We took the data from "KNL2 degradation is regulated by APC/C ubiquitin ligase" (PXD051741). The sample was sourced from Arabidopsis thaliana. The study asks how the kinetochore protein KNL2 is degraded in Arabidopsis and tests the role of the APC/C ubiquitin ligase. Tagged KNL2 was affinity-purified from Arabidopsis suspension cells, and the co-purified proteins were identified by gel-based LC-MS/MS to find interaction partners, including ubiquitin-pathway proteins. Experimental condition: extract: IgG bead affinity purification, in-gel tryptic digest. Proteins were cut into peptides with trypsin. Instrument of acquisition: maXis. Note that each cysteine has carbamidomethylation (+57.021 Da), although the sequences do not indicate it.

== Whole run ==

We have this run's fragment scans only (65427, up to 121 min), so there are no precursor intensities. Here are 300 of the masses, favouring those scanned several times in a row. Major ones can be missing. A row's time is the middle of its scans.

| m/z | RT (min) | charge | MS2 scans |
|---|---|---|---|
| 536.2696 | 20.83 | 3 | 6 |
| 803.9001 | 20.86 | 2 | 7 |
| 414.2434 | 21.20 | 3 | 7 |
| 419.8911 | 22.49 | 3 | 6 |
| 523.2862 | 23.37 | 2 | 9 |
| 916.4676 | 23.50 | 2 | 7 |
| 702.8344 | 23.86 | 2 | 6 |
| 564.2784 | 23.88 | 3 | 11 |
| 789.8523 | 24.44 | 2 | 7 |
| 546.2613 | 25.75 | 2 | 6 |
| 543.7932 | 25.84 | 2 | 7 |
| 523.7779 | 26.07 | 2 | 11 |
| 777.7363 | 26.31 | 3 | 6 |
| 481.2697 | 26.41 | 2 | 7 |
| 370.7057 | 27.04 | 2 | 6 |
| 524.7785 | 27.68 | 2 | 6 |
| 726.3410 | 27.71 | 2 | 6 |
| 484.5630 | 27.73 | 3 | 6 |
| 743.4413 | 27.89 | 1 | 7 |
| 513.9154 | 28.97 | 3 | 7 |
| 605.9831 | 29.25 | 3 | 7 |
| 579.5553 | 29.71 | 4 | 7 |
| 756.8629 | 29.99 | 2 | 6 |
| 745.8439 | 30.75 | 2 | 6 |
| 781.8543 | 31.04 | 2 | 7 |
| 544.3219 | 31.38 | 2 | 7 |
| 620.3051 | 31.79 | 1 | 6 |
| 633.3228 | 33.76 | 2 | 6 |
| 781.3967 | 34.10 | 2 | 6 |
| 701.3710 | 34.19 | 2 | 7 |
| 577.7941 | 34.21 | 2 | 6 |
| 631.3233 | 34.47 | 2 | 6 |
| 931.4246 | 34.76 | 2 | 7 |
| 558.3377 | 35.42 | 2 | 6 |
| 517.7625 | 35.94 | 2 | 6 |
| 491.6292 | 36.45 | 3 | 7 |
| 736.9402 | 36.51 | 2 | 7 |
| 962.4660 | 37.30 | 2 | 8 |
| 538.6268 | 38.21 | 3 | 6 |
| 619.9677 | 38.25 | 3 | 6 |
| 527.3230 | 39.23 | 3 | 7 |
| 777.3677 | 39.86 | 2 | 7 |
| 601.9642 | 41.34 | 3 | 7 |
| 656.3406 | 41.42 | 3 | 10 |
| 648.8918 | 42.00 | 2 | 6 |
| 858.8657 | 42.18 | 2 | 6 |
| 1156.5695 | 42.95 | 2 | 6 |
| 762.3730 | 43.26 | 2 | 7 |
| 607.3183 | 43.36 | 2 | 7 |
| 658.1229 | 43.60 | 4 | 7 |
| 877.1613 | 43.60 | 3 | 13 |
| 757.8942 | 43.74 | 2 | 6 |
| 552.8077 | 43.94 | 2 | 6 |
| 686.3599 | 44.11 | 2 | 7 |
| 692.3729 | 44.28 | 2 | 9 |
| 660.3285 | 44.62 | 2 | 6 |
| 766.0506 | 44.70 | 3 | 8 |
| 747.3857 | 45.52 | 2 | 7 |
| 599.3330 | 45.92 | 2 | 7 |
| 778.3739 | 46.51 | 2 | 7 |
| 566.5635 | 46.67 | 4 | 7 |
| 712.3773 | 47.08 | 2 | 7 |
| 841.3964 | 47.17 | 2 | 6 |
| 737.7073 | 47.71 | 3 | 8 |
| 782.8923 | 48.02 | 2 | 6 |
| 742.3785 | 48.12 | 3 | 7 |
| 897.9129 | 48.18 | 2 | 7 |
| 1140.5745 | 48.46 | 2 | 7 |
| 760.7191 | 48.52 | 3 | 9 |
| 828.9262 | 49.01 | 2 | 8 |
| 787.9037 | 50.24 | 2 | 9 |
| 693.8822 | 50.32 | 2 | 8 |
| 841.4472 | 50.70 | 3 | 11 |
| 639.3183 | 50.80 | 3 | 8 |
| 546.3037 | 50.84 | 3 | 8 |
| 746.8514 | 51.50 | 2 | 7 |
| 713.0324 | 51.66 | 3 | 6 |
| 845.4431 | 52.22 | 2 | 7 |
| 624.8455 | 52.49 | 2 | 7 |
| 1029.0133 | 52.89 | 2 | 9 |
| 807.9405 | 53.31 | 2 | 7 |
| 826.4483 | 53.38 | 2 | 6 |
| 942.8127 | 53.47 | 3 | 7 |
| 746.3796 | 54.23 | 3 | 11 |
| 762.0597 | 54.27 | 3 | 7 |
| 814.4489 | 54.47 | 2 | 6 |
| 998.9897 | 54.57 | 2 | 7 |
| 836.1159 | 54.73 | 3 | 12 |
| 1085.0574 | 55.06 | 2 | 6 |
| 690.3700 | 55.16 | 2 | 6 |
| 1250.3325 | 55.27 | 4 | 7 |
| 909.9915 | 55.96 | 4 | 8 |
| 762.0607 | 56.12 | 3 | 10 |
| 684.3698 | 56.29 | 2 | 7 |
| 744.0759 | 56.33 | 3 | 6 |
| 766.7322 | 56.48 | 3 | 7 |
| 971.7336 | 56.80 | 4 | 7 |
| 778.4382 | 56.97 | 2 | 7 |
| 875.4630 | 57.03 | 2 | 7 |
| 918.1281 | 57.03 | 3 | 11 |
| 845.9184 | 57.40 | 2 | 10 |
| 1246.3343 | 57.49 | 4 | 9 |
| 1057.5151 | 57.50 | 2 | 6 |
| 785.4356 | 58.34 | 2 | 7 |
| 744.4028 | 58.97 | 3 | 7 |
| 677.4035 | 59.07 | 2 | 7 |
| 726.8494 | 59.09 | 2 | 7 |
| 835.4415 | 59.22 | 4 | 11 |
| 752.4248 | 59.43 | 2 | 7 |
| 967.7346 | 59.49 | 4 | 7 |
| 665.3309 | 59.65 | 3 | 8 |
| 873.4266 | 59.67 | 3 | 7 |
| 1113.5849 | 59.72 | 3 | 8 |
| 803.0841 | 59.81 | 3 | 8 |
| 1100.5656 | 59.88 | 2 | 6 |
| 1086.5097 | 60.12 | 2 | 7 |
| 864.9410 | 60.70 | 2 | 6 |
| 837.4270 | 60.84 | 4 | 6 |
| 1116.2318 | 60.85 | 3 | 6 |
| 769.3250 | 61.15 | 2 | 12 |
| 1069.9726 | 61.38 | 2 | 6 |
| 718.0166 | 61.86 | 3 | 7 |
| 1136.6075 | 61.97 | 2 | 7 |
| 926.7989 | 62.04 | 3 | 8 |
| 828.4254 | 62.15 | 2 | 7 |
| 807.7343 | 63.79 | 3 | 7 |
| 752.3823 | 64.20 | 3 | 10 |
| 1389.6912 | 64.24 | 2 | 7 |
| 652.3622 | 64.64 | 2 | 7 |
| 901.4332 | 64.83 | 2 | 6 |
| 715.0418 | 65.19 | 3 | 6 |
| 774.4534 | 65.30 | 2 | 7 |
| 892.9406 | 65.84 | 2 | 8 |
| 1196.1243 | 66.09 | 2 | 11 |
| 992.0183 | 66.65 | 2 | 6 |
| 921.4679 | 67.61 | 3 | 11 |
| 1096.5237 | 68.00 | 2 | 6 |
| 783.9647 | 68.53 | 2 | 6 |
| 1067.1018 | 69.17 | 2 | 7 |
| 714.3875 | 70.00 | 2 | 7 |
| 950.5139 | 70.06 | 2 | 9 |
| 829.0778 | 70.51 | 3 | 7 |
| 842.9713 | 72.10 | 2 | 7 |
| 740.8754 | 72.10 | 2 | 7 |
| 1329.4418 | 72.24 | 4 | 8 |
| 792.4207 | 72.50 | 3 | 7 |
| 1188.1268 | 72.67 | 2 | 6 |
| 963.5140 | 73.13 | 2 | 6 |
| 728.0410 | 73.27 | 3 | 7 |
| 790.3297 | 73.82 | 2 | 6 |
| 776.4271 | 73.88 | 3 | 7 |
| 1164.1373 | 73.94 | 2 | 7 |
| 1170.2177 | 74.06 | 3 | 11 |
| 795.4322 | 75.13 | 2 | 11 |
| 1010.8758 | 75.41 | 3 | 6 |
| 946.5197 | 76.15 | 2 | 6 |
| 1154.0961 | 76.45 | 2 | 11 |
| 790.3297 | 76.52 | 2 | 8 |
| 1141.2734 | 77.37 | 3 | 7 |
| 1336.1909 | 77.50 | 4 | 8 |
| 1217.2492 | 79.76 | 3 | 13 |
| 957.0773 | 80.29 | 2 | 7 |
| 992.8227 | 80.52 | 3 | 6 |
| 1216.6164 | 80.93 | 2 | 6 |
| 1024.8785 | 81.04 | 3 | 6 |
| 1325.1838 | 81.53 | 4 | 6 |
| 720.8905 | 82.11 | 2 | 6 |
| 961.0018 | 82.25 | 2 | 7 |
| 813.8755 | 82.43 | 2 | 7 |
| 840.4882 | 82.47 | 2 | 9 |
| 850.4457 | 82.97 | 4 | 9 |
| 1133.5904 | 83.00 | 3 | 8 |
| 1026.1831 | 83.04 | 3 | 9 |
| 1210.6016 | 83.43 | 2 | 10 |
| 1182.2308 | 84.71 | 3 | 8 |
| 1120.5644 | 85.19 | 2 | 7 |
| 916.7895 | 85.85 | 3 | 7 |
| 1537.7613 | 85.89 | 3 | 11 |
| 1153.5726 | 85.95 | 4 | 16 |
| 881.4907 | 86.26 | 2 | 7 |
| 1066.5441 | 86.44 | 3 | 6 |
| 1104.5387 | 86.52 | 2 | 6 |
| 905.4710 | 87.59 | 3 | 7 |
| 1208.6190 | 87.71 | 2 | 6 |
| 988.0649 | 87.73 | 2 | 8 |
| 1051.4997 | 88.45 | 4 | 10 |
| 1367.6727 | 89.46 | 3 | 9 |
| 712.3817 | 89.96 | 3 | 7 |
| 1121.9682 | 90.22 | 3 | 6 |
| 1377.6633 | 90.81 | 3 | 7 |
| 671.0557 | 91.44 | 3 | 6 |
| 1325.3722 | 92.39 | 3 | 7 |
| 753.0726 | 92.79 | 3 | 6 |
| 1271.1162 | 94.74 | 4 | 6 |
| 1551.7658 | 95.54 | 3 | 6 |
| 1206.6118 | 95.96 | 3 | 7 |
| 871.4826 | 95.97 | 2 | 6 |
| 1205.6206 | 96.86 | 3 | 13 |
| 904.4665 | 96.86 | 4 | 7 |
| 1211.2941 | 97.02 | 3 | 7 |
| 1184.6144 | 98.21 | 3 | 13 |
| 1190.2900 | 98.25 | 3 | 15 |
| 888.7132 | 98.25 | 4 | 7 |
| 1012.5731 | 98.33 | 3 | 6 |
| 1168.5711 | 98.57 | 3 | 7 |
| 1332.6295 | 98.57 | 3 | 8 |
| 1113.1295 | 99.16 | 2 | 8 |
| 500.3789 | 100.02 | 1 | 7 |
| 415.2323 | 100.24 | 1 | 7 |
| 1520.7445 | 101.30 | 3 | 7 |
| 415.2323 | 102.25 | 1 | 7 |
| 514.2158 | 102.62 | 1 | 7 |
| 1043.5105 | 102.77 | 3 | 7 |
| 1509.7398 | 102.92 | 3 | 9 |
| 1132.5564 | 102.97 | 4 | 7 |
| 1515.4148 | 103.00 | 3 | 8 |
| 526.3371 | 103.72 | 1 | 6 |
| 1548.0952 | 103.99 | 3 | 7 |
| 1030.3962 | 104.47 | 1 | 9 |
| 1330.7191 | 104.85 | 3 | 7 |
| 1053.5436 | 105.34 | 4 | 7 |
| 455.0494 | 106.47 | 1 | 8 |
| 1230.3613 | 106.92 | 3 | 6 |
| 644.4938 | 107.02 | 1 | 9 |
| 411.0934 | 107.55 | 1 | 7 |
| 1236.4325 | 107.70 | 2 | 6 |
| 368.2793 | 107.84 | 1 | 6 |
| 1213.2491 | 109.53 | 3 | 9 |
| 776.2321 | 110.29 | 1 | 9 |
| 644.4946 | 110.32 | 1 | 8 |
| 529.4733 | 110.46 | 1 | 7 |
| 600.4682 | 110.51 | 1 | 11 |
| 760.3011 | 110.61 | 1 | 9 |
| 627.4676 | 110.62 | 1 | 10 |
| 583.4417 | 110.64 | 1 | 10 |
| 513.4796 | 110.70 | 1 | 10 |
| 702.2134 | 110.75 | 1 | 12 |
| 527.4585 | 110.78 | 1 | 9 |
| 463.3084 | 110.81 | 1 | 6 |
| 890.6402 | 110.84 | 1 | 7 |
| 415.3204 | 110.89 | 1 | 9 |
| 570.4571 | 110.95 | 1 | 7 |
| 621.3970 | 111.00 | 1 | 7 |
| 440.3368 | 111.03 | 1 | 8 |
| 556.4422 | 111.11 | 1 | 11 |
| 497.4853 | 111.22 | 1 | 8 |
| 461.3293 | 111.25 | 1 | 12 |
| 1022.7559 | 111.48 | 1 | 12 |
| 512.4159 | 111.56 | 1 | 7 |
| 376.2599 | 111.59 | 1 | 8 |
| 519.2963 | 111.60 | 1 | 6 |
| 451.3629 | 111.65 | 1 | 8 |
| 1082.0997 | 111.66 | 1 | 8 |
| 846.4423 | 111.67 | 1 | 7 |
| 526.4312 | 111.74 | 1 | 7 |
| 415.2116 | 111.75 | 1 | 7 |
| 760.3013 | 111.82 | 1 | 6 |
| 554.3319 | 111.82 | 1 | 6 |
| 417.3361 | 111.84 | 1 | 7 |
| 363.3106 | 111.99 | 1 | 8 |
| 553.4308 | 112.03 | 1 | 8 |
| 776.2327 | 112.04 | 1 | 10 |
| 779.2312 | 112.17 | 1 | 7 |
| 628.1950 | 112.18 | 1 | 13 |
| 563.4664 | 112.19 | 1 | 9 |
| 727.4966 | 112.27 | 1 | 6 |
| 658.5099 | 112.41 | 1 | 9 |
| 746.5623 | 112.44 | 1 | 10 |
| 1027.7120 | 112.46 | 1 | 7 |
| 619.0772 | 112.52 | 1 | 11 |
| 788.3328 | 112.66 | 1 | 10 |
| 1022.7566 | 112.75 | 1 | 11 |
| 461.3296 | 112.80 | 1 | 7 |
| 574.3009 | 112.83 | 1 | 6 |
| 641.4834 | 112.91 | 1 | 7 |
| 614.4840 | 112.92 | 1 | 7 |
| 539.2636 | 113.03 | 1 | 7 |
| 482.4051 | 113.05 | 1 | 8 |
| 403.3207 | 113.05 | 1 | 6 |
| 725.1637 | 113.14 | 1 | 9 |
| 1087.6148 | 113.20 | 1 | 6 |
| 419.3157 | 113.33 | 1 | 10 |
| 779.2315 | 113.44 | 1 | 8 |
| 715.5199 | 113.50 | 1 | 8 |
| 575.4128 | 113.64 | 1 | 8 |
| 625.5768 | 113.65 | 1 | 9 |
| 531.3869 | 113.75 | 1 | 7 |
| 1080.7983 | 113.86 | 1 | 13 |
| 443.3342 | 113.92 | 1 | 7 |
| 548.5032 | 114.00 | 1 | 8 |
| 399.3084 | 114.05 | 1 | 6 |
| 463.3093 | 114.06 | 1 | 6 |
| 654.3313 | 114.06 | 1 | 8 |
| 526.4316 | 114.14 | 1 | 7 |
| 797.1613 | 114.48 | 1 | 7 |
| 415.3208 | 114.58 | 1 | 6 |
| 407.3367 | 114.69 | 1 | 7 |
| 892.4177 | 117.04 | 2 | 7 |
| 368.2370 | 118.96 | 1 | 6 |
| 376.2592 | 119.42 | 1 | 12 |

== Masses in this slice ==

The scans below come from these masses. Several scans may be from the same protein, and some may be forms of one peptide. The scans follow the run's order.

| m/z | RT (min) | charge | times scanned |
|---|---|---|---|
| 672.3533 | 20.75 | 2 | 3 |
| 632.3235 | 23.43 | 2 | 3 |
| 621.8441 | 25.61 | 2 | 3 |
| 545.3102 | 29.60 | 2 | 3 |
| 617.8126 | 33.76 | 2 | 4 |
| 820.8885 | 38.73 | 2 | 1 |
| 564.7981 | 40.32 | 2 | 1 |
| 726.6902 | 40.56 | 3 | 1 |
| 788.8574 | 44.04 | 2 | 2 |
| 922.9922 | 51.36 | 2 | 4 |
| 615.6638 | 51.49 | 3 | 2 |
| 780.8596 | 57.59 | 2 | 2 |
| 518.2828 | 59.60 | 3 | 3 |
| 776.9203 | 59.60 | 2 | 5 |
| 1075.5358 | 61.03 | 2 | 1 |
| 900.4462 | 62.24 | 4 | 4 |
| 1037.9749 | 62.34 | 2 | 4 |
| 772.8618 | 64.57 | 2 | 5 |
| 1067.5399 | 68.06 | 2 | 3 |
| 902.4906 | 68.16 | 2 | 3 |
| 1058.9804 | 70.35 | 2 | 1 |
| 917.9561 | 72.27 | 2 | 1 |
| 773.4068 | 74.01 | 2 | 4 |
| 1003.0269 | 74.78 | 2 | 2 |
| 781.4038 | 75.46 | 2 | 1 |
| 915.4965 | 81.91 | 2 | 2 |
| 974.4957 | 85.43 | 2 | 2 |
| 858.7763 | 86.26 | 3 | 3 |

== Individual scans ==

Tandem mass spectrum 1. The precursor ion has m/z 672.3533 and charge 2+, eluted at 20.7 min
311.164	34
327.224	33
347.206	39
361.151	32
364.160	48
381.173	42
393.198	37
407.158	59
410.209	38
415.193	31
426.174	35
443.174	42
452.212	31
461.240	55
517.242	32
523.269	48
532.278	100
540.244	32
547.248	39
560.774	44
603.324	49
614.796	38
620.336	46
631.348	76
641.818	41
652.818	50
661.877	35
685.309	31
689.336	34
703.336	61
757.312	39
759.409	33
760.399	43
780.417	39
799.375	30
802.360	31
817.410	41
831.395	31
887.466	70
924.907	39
Candidates:
1. IANSAQQVANTAR - 99%
From: Vacuolar protein sorting-associated protein 35A (VPS35A, Q7X659)
What each peak is: 347.206: y3 | 415.193: SAQQ internal | 461.240: y4 | 523.269: y10 2+ | 532.278: y5 | 631.348: y6 | 759.409: y7 | 887.466: y8

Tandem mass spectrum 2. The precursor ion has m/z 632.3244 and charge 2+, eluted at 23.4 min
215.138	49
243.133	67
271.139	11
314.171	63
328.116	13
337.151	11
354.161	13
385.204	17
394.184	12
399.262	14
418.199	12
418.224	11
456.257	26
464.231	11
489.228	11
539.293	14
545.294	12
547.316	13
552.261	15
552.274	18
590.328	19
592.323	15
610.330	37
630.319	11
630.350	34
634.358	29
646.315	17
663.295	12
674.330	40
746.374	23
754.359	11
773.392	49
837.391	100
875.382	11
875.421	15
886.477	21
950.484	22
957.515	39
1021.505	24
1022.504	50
Candidates:
1. LEALYAM(ox)TAHK - 99%
From: Eukaryotic translation initiation factor 3 subunit A (TIF3A1, Q9LD55)
What each peak is: 215.138: a2 | 243.133: b2 | 314.171: b3 | 456.257: y4 | 539.293: y5-CH4SO | 610.330: y6-CH4SO | 674.330: y6 | 773.392: y7-CH4SO | 837.391: y7 | 886.477: y8-CH4SO | 950.484: y8 | 957.515: y9-CH4SO | 1021.505: y9

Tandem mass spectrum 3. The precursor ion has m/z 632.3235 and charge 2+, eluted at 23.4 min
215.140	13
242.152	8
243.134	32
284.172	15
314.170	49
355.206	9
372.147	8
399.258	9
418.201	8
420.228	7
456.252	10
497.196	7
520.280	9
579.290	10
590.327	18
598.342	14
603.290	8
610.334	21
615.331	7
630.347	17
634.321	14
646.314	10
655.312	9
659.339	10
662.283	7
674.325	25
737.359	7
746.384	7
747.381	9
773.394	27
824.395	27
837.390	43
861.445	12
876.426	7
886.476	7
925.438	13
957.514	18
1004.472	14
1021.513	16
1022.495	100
The same precursor as scan 2 and at about the same time. The peaks in common include that scan's b2, b3, y4, y6, y7 and y9.
Candidates:
1. LEALYAM(ox)TAHK - 99%
From: Eukaryotic translation initiation factor 3 subunit A (TIF3A1, Q9LD55)
What each peak is: 215.140: a2 | 243.134: b2 | 284.172: y2 | 314.170: b3 | 355.206: y3 | 456.252: y4 | 590.327: b5 | 603.290: y5 | 674.325: y6 | 773.394: y7-CH4SO | 837.390: y7 | 886.476: y8-CH4SO | 957.514: y9-CH4SO | 1004.472: y9-NH3 | 1021.513: y9

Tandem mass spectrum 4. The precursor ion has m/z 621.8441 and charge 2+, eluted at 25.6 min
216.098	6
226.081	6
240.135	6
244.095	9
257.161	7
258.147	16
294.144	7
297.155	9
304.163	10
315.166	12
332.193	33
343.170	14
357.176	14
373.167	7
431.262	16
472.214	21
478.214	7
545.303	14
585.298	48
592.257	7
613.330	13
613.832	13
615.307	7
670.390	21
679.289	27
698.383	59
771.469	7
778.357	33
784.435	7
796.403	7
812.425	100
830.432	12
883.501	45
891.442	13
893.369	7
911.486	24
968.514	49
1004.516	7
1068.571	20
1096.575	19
Candidates:
1. RADELINVGQK - 99%
From: Eukaryotic translation initiation factor 3 subunit A (TIF3A1, Q9LD55)
What each peak is: 257.161: y2-H2O | 258.147: y2-NH3 | 315.166: y3-NH3 | 332.193: y3 | 343.170: b3 | 431.262: y4 | 472.214: b4 | 545.303: y5 | 585.298: b5 | 613.330: prec-NH3 2+ | 613.832: prec-NH3 2+ isotope | 670.390: a6 | 698.383: b6 | 771.469: y7 | 784.435: a7 | 812.425: b7 | 883.501: a8 | 911.486: b8 | 968.514: b9 | 1068.571: y10-H2O | 1096.575: b10

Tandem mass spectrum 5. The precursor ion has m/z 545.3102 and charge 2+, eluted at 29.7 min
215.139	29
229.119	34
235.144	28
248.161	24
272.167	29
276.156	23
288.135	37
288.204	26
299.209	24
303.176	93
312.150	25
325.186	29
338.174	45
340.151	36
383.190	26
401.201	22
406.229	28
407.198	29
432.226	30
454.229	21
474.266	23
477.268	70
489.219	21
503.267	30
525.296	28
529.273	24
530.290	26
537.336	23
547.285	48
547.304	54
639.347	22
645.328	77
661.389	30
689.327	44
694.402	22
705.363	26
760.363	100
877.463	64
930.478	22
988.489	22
Candidates:
1. VLESLAAGTTK - 99%
From: Kinesin-like protein KIN-14J (KIN14J, B3H6Z8)
What each peak is: 248.161: y2 | 406.229: y4 | 477.268: y5 | 530.290: y6-H2O | 661.389: y7 | 877.463: y9

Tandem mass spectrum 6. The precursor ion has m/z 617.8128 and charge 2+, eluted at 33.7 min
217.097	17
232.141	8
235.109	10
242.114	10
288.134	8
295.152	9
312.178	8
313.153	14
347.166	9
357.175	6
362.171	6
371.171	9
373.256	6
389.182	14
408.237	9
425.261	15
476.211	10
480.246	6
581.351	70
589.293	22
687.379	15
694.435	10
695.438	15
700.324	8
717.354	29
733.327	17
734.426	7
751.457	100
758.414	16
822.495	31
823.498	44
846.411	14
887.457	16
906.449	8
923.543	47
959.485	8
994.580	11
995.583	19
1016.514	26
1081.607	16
Candidates: unassigned

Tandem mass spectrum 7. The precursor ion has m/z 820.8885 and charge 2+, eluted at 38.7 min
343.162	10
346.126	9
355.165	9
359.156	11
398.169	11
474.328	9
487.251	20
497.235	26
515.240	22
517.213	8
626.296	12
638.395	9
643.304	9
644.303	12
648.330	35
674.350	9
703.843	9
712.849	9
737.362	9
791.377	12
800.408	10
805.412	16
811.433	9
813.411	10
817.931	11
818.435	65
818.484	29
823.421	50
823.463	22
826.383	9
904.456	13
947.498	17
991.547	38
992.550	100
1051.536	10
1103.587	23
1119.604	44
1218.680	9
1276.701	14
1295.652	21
Candidates:
1. SEEPFFLEEEKEK - 90%
From: Small-subunit processome Utp12 domain-containing protein (At3g21540, A0A654FBA3)
What each peak is: 346.126: b3 | 648.330: y10 2+ | 703.843: y11-H2O 2+ | 712.849: y11 2+ | 791.377: y6 | 904.456: y7 | 1051.536: y8 | 1295.652: y10

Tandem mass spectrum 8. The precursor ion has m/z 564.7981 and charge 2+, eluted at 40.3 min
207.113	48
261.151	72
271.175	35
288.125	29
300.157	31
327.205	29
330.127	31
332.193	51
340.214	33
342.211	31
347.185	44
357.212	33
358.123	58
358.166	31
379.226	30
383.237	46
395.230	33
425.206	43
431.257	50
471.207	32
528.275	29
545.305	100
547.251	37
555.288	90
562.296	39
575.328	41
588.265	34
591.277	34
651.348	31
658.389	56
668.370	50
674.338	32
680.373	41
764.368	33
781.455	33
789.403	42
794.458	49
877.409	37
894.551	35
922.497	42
Against scan 4, the neutral mass is about 114.09 Da lighter. Shared peaks include that scan's y3, y4 and y5. Moved by the same mass: that scan's b4 to 358.123 (b3 here), b5 to 471.207 (b4 here).
Candidates:
1. (ac)-ADELINVGQK - 75%
From: Eukaryotic translation initiation factor 3 subunit A (TIF3A1, Q9LD55), if the peptide is right
What each peak is: 327.205: INV internal | 330.127: a3 | 332.193: y3 | 358.123: b3 | 431.257: y4 | 471.207: b4 | 528.275: y5-NH3 | 545.305: y5 | 658.389: y6

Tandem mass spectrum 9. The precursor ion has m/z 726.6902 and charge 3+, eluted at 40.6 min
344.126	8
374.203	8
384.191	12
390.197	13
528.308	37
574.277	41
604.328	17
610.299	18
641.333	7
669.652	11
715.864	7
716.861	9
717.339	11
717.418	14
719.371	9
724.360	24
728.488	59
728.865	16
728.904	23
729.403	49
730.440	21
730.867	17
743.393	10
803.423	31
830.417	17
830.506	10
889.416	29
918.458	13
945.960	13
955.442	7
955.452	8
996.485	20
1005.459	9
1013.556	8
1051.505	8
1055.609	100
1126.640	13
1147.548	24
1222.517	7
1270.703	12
Candidates:
1. SVTLSEDNTLLMSTSHSEVK - 60%
From: Small-subunit processome Utp12 domain-containing protein (At3g21540, A0A654FBA3), if the peptide is right
What each peak is: 889.416: y16 2+ | 945.960: y17 2+ | 996.485: y18 2+ | 1005.459: y9

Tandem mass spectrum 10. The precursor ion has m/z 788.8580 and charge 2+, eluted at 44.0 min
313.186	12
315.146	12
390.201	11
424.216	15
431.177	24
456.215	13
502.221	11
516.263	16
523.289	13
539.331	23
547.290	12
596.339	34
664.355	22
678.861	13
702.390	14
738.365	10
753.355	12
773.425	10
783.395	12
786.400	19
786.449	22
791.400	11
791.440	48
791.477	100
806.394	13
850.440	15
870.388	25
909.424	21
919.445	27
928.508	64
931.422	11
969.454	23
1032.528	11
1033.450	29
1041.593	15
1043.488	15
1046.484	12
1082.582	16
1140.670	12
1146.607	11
Candidates:
1. SVEDIYGLM(ox)CM(ox)VK - 90%
From: Eukaryotic translation initiation factor 3 subunit A (TIF3A1, Q9LD55)
What each peak is: 431.177: b4 | 806.394: y7-CH4SO | 870.388: y7 | 969.454: y8-CH4SO | 1033.450: y8

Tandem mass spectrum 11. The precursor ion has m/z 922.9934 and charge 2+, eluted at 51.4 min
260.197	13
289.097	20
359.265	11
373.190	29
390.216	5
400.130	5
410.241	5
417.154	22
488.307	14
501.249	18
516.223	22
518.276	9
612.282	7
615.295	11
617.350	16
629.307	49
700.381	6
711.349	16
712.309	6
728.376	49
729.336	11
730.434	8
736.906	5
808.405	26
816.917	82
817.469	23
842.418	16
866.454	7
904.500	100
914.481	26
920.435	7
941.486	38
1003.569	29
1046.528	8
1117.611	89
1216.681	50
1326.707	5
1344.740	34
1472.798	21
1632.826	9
Candidates:
1. IVCQQVNVSSLEEVIK - 99%
From: Eukaryotic translation initiation factor 3 subunit A (TIF3A1, Q9LD55)
What each peak is: 260.197: y2 | 289.097: CQ internal | 359.265: y3 | 373.190: b3 | 417.154: CQQ internal | 488.307: y4 | 501.249: b4 | 516.223: VCQQ internal | 612.282: b5-NH3 | 617.350: y5 | 629.307: b5 | 700.381: a6 | 711.349: b6-NH3 | 728.376: b6 | 730.434: y6 | 736.906: y13 2+ | 808.405: y14-NH3 2+ | 816.917: y14 2+ | 817.469: y7 | 842.418: b7 | 866.454: y15 2+ | 904.500: y8 | 914.481: prec-NH3 2+ | 941.486: b8 | 1003.569: y9 | 1117.611: y10 | 1216.681: y11 | 1344.740: y12 | 1472.798: y13 | 1632.826: y14

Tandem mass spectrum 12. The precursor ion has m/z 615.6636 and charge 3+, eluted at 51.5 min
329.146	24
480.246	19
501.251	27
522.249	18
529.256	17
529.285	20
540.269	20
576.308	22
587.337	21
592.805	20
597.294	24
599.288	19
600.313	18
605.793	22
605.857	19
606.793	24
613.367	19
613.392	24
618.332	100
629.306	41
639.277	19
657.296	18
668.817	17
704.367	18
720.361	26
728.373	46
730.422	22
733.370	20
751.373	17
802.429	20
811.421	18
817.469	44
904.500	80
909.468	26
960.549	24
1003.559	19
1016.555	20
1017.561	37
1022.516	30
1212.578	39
The same neutral mass as scan 11, in a different charge state and at about the same time. Recurring here: scan 11's b4, b5, b6, y6, y7, y8 and y9.
Candidates:
1. IVCQQVNVSSLEEVIK - 90%
From: Eukaryotic translation initiation factor 3 subunit A (TIF3A1, Q9LD55)
What each peak is: 501.251: b4 | 600.313: y5-NH3 | 629.306: b5 | 728.373: b6 | 730.422: y6 | 817.469: y7 | 904.500: y8 | 1003.559: y9

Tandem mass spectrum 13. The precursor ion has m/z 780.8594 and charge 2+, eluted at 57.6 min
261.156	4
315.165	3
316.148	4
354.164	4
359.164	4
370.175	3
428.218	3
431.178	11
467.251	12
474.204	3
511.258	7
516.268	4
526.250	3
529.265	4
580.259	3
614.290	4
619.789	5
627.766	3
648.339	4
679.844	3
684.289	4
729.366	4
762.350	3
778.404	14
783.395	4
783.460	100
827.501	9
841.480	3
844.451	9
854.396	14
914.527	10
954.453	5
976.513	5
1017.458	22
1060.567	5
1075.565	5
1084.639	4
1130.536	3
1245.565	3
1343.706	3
Relative to scan 10, this peptide measures about 16.00 Da lighter. The peaks in common include that scan's b4. Moved by the same mass: that scan's y7 to 854.396, y8 to 1017.458.
Candidates:
1. SVEDIYGLM(ox)CMVK - 50%
2. SVEDIYGLMCM(ox)VK - 40%
The site of the modification is ambiguous.
From: Eukaryotic translation initiation factor 3 subunit A (TIF3A1, Q9LD55)
What each peak is (top candidate): 316.148: b3 | 431.178: b4 | 526.250: b5-H2O | 614.290: y10-H2O 2+ | 684.289: y5 | 854.396: y7 | 1017.458: y8 | 1130.536: y9 | 1245.565: y10

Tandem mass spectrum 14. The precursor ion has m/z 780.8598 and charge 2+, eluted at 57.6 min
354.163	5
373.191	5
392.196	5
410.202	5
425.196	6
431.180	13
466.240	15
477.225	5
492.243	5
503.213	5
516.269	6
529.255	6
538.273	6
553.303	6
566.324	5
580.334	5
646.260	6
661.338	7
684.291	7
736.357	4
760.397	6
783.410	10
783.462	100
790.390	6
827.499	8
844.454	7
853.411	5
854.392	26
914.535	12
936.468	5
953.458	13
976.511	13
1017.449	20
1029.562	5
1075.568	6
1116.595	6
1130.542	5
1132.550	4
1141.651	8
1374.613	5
Candidates:
1. SVEDIYGLMCM(ox)VK - 45%
2. SVEDIYGLM(ox)CMVK - 45%
The site of the modification is ambiguous.
From: Eukaryotic translation initiation factor 3 subunit A (TIF3A1, Q9LD55)
What each peak is (top candidate): 431.180: b4 | 684.291: y5 | 854.392: y7 | 953.458: y8-CH4SO | 1017.449: y8 | 1130.542: y9 | 1374.613: y11

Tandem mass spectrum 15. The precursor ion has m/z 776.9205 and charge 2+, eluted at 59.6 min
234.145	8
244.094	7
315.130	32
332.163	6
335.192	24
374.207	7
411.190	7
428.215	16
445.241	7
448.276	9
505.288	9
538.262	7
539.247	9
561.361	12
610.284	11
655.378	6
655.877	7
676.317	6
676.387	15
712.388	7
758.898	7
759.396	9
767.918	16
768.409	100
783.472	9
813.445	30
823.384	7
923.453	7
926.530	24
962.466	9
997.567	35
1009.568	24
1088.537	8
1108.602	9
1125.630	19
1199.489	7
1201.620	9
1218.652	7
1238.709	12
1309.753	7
Candidates:
1. QDALQALHDLITSK - 99%
From: Eukaryotic translation initiation factor 3 subunit A (TIF3A1, Q9LD55)
What each peak is: 234.145: y2 | 244.094: b2 | 315.130: b3 | 335.192: y3 | 411.190: b4-NH3 | 428.215: b4 | 448.276: y4 | 538.262: b5-H2O | 539.247: b5-NH3 | 561.361: y5 | 610.284: b6-NH3 | 655.378: y12 2+ | 655.877: y12 2+ isotope | 676.387: y6 | 767.918: prec-H2O 2+ | 768.409: prec-NH3 2+ | 813.445: y7 | 926.530: y8 | 997.567: y9 | 1088.537: b10-NH3 | 1108.602: y10-NH3 | 1125.630: y10 | 1201.620: b11-NH3 | 1218.652: b11 | 1238.709: y11 | 1309.753: y12

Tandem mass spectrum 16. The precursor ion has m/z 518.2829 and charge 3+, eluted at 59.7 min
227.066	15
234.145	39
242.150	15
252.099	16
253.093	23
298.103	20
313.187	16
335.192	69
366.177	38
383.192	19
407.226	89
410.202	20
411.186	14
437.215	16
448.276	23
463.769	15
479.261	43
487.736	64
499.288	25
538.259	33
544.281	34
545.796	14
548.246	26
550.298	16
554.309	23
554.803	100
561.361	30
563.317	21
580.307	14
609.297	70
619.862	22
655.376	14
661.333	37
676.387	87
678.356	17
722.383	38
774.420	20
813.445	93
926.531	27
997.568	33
The same neutral mass as scan 15, at another charge and at about the same time. The peaks in common include scan 15's y3, y4, y5, y6, y7, y8, y9 and y12 2+.
Candidates:
1. QDALQALHDLITSK - 99%
From: Eukaryotic translation initiation factor 3 subunit A (TIF3A1, Q9LD55)
What each peak is: 227.066: b2-NH3 | 234.145: y2 | 242.150: LQ internal | 253.093: HD internal | 298.103: b3-NH3 | 313.187: ALQ internal | 335.192: y3 | 366.177: LHD internal | 407.226: y7 2+ | 410.202: b4-H2O | 411.186: b4-NH3 | 437.215: ALHD internal | 448.276: y4 | 463.769: y8 2+ | 479.261: LHDL internal | 487.736: b9-H2O 2+ | 499.288: y9 2+ | 538.259: b5-H2O | 544.281: b10-H2O 2+ | 554.309: y10-H2O 2+ | 554.803: y10-NH3 2+ | 561.361: y5 | 563.317: y10 2+ | 609.297: b6-H2O | 619.862: y11 2+ | 655.376: y12 2+ | 676.387: y6 | 722.383: b7-H2O | 813.445: y7 | 926.531: y8 | 997.568: y9

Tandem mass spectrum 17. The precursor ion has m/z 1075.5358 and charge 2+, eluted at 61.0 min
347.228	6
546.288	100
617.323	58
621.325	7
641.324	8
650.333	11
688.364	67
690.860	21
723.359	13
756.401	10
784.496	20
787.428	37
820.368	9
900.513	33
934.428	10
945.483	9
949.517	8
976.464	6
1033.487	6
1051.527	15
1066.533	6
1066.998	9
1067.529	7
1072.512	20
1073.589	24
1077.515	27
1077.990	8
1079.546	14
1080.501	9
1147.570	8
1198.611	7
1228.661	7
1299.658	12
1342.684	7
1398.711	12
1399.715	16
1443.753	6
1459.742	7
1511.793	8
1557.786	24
Candidates:
1. FEVSDIEQGDM(ox)VPVLQSLK - 60%
From: Kinesin-like protein KIN-14J (KIN14J, B3H6Z8), if the peptide is right
What each peak is: 347.228: y3 | 784.496: y7 | 820.368: b7 | 1066.533: prec-H2O 2+ | 1459.742: y13

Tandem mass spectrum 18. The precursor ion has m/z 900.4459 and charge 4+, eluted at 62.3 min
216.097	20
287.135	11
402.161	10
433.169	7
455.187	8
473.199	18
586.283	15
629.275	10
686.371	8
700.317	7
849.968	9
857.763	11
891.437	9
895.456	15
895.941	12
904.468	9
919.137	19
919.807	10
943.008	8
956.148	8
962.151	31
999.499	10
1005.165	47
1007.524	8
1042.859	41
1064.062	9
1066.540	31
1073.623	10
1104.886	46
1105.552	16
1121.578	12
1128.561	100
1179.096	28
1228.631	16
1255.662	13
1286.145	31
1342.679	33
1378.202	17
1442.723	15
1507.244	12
Candidates:
1. SQADALEEALDVDDLEADRKPEDLQLSIVSGEK - 99%
From: Eukaryotic translation initiation factor 3 subunit A (TIF3A1, Q9LD55)
What each peak is: 216.097: b2 | 287.135: b3 | 402.161: b4 | 455.187: b5-H2O | 473.199: b5 | 586.283: b6 | 849.968: y15 2+ | 857.763: y23 3+ | 895.456: y24 3+ | 895.941: prec-H2O 4+ | 919.137: y25 3+ | 943.008: y17 2+ | 962.151: y26 3+ | 1005.165: y27 3+ | 1007.524: y18 2+ | 1042.859: y28 3+ | 1064.062: y19 2+ | 1066.540: y29 3+ | 1073.623: y10 | 1104.886: y30 3+ | 1121.578: y20 2+ | 1128.561: y31 3+ | 1179.096: y21 2+ | 1228.631: y22 2+ | 1286.145: y23 2+ | 1342.679: y24 2+ | 1378.202: y25 2+ | 1442.723: y26 2+ | 1507.244: y27 2+

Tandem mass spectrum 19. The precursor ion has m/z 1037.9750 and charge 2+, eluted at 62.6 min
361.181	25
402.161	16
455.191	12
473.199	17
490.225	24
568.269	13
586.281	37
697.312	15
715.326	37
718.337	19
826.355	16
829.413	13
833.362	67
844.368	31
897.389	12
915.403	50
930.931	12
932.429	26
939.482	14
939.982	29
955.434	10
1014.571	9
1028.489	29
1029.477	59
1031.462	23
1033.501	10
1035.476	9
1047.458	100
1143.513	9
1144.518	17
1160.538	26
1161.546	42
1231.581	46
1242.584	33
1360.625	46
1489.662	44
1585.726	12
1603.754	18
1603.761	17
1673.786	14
Compared with scan 18, the neutral mass is about 1523.82 Da lighter. The peaks in common include that scan's b4, b5 and b6.
Candidates:
1. SQADALEEALDVDDLEADR - 99%
From: Eukaryotic translation initiation factor 3 subunit A (TIF3A1, Q9LD55)
What each peak is: 361.181: y3 | 402.161: b4 | 455.191: b5-H2O | 473.199: b5 | 490.225: y4 | 568.269: b6-H2O | 586.281: b6 | 697.312: b7-H2O | 715.326: b7 | 718.337: y6 | 826.355: b8-H2O | 833.362: y7 | 844.368: b8 | 897.389: b9-H2O | 915.403: b9 | 932.429: y8 | 1028.489: b10 | 1047.458: y9 | 1143.513: b11 | 1160.538: y10 | 1231.581: y11 | 1242.584: b12 | 1360.625: y12 | 1489.662: y13 | 1585.726: b15 | 1673.786: y15

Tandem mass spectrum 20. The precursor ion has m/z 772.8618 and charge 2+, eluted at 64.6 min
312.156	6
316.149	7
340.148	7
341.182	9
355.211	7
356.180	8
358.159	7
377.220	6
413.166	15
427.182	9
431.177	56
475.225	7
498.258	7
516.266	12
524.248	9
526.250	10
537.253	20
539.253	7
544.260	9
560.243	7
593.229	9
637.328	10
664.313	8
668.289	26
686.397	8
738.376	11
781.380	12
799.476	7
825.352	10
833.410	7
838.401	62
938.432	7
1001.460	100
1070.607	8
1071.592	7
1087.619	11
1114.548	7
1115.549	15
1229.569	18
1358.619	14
Relative to scan 10, the neutral mass is about 31.99 Da lighter. Shared peaks include that scan's b4. Moved by the same mass: scan 10's y7 to 838.401, y8 to 1001.460.
Candidates:
1. SVEDIYGLMCMVK - 99%
From: Eukaryotic translation initiation factor 3 subunit A (TIF3A1, Q9LD55)
What each peak is: 316.149: b3 | 340.148: EDI-H2O internal | 358.159: EDI internal | 377.220: y3 | 413.166: b4-H2O | 431.177: b4 | 516.266: a5 | 526.250: b5-H2O | 537.253: y4 | 544.260: b5 | 668.289: y5 | 781.380: y6 | 838.401: y7 | 1001.460: y8 | 1114.548: y9 | 1229.569: y10 | 1358.619: y11

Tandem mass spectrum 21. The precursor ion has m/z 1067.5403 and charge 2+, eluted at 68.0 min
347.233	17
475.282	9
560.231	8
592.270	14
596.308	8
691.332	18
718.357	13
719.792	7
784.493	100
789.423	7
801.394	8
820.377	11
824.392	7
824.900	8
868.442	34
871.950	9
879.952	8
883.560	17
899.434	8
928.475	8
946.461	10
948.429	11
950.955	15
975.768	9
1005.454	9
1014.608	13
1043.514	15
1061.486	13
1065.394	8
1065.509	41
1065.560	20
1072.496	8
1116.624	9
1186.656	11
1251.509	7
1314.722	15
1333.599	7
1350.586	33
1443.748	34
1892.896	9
Candidates:
1. FEVSDIEQGDMVPVLQSLK - 99%
From: Kinesin-like protein KIN-14J (KIN14J, B3H6Z8)
What each peak is: 347.233: y3 | 475.282: y4 | 560.231: b5-H2O | 691.332: b6 | 784.493: y7 | 820.377: b7 | 879.952: y16 2+ | 883.560: y8 | 948.429: b8 | 1005.454: b9 | 1014.608: y9 | 1186.656: y11 | 1251.509: b11 | 1314.722: y12 | 1350.586: b12 | 1443.748: y13

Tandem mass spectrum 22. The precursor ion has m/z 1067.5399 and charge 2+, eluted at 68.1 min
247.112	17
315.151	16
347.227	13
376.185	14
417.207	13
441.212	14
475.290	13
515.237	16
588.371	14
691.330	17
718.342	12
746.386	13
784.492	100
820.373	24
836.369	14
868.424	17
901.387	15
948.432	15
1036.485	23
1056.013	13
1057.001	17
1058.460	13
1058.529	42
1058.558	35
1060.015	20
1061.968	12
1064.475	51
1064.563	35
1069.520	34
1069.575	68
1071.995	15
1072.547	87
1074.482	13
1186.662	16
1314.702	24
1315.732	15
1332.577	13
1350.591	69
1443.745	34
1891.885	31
Same precursor as scan 21 and at about the same time. Shared peaks include that scan's b8, b12, y3, y4, y7, y11, y12 and y13.
Candidates:
1. FEVSDIEQGDMVPVLQSLK - 90%
From: Kinesin-like protein KIN-14J (KIN14J, B3H6Z8)
What each peak is: 347.227: y3 | 376.185: b3 | 475.290: y4 | 588.371: y5 | 691.330: b6 | 784.492: y7 | 820.373: b7 | 948.432: b8 | 1058.529: prec-H2O 2+ | 1186.662: y11 | 1314.702: y12 | 1332.577: b12-H2O | 1350.591: b12 | 1443.745: y13

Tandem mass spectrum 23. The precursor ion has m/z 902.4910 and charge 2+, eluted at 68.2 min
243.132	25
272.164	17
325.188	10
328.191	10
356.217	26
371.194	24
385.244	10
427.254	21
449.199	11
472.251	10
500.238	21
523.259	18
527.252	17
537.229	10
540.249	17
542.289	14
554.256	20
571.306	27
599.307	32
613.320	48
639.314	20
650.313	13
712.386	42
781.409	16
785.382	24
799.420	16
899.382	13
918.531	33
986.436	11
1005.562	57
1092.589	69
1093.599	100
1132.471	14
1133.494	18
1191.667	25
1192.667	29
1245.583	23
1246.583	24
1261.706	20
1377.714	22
Candidates:
1. IELADAVSSPTVLDVFK - 99%
From: Small-subunit processome Utp12 domain-containing protein (At3g21540, A0A654FBA3)
What each peak is: 243.132: b2 | 356.217: b3 | 371.194: LADA internal | 427.254: b4 | 542.289: b5 | 613.320: b6 | 712.386: b7 | 781.409: b8-H2O | 799.420: b8 | 918.531: y8 | 1005.562: y9 | 1092.589: y10 | 1191.667: y11 | 1192.667: y11 isotope | 1377.714: y13

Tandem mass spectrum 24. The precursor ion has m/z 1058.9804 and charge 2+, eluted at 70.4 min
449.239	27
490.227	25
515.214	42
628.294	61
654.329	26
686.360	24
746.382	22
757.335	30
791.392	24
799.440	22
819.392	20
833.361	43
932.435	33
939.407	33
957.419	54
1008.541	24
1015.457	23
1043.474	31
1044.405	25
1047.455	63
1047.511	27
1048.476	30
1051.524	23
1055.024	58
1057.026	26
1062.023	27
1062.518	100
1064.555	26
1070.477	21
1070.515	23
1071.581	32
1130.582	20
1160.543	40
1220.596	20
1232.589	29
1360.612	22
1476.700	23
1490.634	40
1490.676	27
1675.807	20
Candidates:
1. (ac)-SQADALEEALDVDDLEADR - 35%
From: Eukaryotic translation initiation factor 3 subunit A (TIF3A1, Q9LD55), if the peptide is right
What each peak is: 490.227: y4 | 515.214: b5 | 628.294: b6 | 757.335: b7 | 833.361: y7 | 932.435: y8 | 939.407: b9-H2O | 957.419: b9 | 1047.455: y9 | 1070.515: b10 | 1160.543: y10 | 1360.612: y12

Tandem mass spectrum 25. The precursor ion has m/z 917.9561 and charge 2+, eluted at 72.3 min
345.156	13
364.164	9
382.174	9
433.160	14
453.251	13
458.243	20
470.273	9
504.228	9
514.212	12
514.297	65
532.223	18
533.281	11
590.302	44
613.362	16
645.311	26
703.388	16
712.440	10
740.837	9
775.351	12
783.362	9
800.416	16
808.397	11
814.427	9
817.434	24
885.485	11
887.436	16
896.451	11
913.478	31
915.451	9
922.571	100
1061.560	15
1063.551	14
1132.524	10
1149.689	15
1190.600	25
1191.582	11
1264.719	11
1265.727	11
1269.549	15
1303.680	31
Candidates:
1. STEDVLELMNIGLMNR - 99%
From: Kinesin-like protein KIN-14J (KIN14J, B3H6Z8) (or a close relative)
What each peak is: 433.160: b4 | 504.228: a5 | 514.212: b5-H2O | 532.223: b5 | 533.281: y4 | 590.302: y5 | 645.311: b6 | 703.388: y6 | 800.416: y7-NH3 | 817.434: y7 | 887.436: b8 | 1061.560: y9 | 1132.524: b10 | 1190.600: y10 | 1303.680: y11
Probable co-eluting peptide: VNMILDNLPLVVPIER (2+, m/z 918.03): 345.156: b3 | 458.243: b4 | 514.297: y4 | 613.362: y5 | 913.478: b8 | 922.571: y8 | 1264.719: y11

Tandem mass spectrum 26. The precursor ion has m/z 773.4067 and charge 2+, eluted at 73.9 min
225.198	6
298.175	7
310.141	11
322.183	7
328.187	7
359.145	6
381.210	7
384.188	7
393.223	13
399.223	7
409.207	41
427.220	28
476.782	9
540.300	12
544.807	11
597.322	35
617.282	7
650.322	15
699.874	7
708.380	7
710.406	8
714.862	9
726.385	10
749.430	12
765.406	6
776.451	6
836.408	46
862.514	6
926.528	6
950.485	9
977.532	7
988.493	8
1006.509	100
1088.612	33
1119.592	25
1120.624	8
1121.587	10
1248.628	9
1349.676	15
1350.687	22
Candidates:
1. (+26)-VATELGLWQEAFR - 90%
From: Eukaryotic translation initiation factor 3 subunit A (TIF3A1, Q9LD55)
What each peak is: 298.175: b3 | 322.183: y2 | 393.223: y3 | 399.223: a4 | 409.207: b4-H2O | 427.220: b4 | 540.300: b5 | 597.322: b6 | 650.322: y5 | 710.406: b7 | 836.408: y6 | 988.493: y8-H2O | 1006.509: y8 | 1119.592: y9 | 1248.628: y10 | 1349.676: y11 | 1350.687: y11 isotope

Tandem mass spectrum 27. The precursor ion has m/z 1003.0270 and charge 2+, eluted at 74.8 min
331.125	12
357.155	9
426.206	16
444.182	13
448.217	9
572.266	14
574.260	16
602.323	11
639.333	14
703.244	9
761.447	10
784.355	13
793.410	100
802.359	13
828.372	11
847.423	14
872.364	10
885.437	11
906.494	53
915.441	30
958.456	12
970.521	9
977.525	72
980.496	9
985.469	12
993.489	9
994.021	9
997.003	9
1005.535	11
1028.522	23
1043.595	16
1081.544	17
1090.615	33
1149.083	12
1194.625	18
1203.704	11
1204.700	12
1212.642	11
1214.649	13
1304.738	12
Candidates:
1. TNDLEQTLLALPFSDSLK - 90%
From: Small-subunit processome Utp12 domain-containing protein (At3g21540, A0A654FBA3)
What each peak is: 331.125: b3 | 784.355: b7-H2O | 793.410: y7 | 802.359: b7 | 906.494: y8 | 915.441: b8 | 977.525: y9 | 994.021: prec-H2O 2+ | 1028.522: b9 | 1081.544: b10-H2O | 1090.615: y10 | 1194.625: b11-H2O | 1203.704: y11 | 1204.700: y11 isotope | 1212.642: b11 | 1304.738: y12

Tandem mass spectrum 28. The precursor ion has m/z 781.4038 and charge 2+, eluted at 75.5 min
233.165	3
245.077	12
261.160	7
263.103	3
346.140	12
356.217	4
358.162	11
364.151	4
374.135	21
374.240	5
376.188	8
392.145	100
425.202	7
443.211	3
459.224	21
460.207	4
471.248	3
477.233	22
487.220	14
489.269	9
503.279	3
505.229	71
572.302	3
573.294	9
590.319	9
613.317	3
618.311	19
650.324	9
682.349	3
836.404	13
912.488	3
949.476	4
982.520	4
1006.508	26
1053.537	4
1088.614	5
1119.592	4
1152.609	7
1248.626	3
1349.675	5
Against scan 26, this peptide measures about 15.99 Da heavier. The peaks in common include scan 26's y5, y6, y8, y9, y10 and y11. Shifted by that mass: that scan's b4 to 443.211, b6 to 613.317.
Candidates:
1. (ac)-VATELGLWQEAFR - 85%
From: Eukaryotic translation initiation factor 3 subunit A (TIF3A1, Q9LD55)
What each peak is: 425.202: b4-H2O | 443.211: b4 | 613.317: b6 | 650.324: y5 | 836.404: y6 | 912.488: b8 | 949.476: y7 | 1006.508: y8 | 1119.592: y9 | 1248.626: y10 | 1349.675: y11

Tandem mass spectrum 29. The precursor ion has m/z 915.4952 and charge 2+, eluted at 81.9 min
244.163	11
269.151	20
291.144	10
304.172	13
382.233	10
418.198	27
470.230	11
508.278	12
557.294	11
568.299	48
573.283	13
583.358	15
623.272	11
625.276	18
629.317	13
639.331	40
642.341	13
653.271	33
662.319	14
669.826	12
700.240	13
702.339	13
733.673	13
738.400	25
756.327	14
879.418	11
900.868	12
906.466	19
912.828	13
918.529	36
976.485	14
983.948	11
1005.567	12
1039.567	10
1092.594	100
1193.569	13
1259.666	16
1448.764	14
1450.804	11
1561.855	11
Against scan 23, this peptide measures about 26.01 Da heavier. Shared peaks include scan 23's y8, y9 and y10. Moved by the same mass: scan 23's b3 to 382.233, b5 to 568.299, b6 to 639.331, b7 to 738.400.
Candidates:
1. (+26)-IELADAVSSPTVLDVFK - 90%
From: Small-subunit processome Utp12 domain-containing protein (At3g21540, A0A654FBA3)
What each peak is: 269.151: b2 | 382.233: b3 | 508.278: y4 | 568.299: b5 | 639.331: b6 | 738.400: b7 | 918.529: y8 | 1005.567: y9 | 1092.594: y10 | 1448.764: y14 | 1561.855: y15

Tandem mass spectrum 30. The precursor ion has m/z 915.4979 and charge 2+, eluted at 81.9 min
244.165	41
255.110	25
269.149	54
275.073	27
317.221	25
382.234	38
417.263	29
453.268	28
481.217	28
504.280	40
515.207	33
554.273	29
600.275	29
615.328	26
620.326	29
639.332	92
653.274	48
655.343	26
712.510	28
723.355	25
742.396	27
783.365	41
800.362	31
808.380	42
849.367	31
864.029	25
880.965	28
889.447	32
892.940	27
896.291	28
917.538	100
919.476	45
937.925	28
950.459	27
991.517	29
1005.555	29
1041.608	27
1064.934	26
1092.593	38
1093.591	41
Candidates:
1. (+26)-IELADAVSSPTVLDVFK - 40%
From: Small-subunit processome Utp12 domain-containing protein (At3g21540, A0A654FBA3), if the peptide is right
What each peak is: 269.149: b2 | 382.234: b3 | 453.268: b4 | 639.332: b6 | 991.517: b10-H2O | 1005.555: y9 | 1092.593: y10 | 1093.591: y10 isotope

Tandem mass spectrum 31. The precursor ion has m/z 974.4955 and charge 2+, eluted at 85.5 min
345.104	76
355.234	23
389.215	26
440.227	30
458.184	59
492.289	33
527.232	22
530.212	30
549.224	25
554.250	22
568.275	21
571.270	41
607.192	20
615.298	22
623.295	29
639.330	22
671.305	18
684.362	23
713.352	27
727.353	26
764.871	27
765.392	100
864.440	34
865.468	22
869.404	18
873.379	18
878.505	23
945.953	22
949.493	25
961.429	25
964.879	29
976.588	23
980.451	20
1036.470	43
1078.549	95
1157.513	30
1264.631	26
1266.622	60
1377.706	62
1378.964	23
Candidates:
1. DNDIILWDVVGESGLFR - 99%
From: Small-subunit processome Utp12 domain-containing protein (At3g21540, A0A654FBA3)
What each peak is: 345.104: b3 | 458.184: b4 | 492.289: y4 | 554.250: b5-NH3 | 571.270: b5 | 684.362: b6 | 765.392: y7 | 864.440: y8 | 1078.549: y10 | 1264.631: y11 | 1377.706: y12

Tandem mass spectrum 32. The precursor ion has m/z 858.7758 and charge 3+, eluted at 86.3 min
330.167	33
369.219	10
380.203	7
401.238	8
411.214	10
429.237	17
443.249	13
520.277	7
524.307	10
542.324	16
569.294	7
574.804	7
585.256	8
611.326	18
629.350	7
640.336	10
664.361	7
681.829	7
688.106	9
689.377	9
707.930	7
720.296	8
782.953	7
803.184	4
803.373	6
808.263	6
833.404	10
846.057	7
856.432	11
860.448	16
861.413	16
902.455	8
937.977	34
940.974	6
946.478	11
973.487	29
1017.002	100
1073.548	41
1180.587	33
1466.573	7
Candidates:
1. TIDVLSAADSIIDALEVAEDETKR - 90%
From: Small-subunit processome Utp12 domain-containing protein (At3g21540, A0A654FBA3)
What each peak is: 330.167: b3 | 401.238: a4 | 429.237: b4 | 524.307: b5-H2O | 542.324: b5 | 629.350: b6 | 902.455: y16 2+ | 937.977: y17 2+ | 973.487: b10 | 1017.002: y19 2+ | 1073.548: y20 2+ | 1180.587: y22 2+

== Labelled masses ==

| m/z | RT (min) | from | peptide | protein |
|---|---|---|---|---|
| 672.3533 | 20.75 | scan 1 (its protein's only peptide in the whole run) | IANSAQQVANTAR | VPS35A (rests on one peptide) |
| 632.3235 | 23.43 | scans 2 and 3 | LEALYAM(ox)TAHK | TIF3A1 |
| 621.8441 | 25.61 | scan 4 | RADELINVGQK | TIF3A1 |
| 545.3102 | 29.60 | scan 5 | VLESLAAGTTK | KIN14J |
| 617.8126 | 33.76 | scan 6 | unassigned | - |
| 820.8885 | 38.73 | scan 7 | SEEPFFLEEEKEK | Small-subunit processome Utp12 domain-containing protein (A0A654FBA3) |
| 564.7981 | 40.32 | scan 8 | (ac)-ADELINVGQK (uncertain) | TIF3A1, if the peptide is right |
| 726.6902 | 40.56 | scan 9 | SVTLSEDNTLLMSTSHSEVK (uncertain) | Small-subunit processome Utp12 domain-containing protein (A0A654FBA3), if the peptide is right |
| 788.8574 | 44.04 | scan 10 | SVEDIYGLM(ox)CM(ox)VK | TIF3A1 |
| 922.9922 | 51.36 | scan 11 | IVCQQVNVSSLEEVIK | TIF3A1 |
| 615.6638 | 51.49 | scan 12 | IVCQQVNVSSLEEVIK | TIF3A1 |
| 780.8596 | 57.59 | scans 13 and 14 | SVEDIYGLM(ox)CMVK (site uncertain) | TIF3A1 |
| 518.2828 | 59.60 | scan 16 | QDALQALHDLITSK | TIF3A1 |
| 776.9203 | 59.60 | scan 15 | QDALQALHDLITSK | TIF3A1 |
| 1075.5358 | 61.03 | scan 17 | FEVSDIEQGDM(ox)VPVLQSLK (uncertain) | KIN14J, if the peptide is right |
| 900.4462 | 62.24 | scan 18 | SQADALEEALDVDDLEADRKPEDLQLSIVSGEK | TIF3A1 |
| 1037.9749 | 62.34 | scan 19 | SQADALEEALDVDDLEADR | TIF3A1 |
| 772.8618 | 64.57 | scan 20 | SVEDIYGLMCMVK | TIF3A1 |
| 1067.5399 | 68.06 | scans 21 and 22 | FEVSDIEQGDMVPVLQSLK | KIN14J |
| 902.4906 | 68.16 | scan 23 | IELADAVSSPTVLDVFK | Small-subunit processome Utp12 domain-containing protein (A0A654FBA3) |
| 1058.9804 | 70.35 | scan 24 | (ac)-SQADALEEALDVDDLEADR (only a guess) | TIF3A1, if the peptide is right |
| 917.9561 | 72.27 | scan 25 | STEDVLELMNIGLMNR | KIN14J (or a close relative) |
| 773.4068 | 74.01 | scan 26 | (+26)-VATELGLWQEAFR | TIF3A1 |
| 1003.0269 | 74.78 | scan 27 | TNDLEQTLLALPFSDSLK | Small-subunit processome Utp12 domain-containing protein (A0A654FBA3) |
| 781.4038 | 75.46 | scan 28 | (ac)-VATELGLWQEAFR | TIF3A1 |
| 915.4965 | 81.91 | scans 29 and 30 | (+26)-IELADAVSSPTVLDVFK | Small-subunit processome Utp12 domain-containing protein (A0A654FBA3) |
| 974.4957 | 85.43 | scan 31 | DNDIILWDVVGESGLFR | Small-subunit processome Utp12 domain-containing protein (A0A654FBA3) |
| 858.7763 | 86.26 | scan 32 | TIDVLSAADSIIDALEVAEDETKR | Small-subunit processome Utp12 domain-containing protein (A0A654FBA3) |

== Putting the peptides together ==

- Scans 2, 3, 4, 10, 11, 12, 13, 14, 15, 16, 18, 19, 20, 26 and 28: 8 peptides of Eukaryotic translation initiation factor 3 subunit A (TIF3A1, Q9LD55). These scans cover residues 13-37, 75-90, 105-137, 171-181 and 240-265 of its 987 residues. Scans 8 and 24 may belong here too.
- Scans 5, 21, 22 and 25: 3 peptides of Kinesin-like protein KIN-14J (KIN14J, B3H6Z8). These scans cover residues 117-135, 274-284 and 650-665 of its 1071 residues. 1 of the peptides could also come from a close relative. Scan 17 may belong here too.
- Scans 7, 23, 27, 29, 31 and 32: 5 peptides of Small-subunit processome Utp12 domain-containing protein (At3g21540, A0A654FBA3). These scans cover residues 127-143, 331-347, 696-708, 745-768 and 808-825 of its 955 residues. Scans 9 and 30 may belong here too.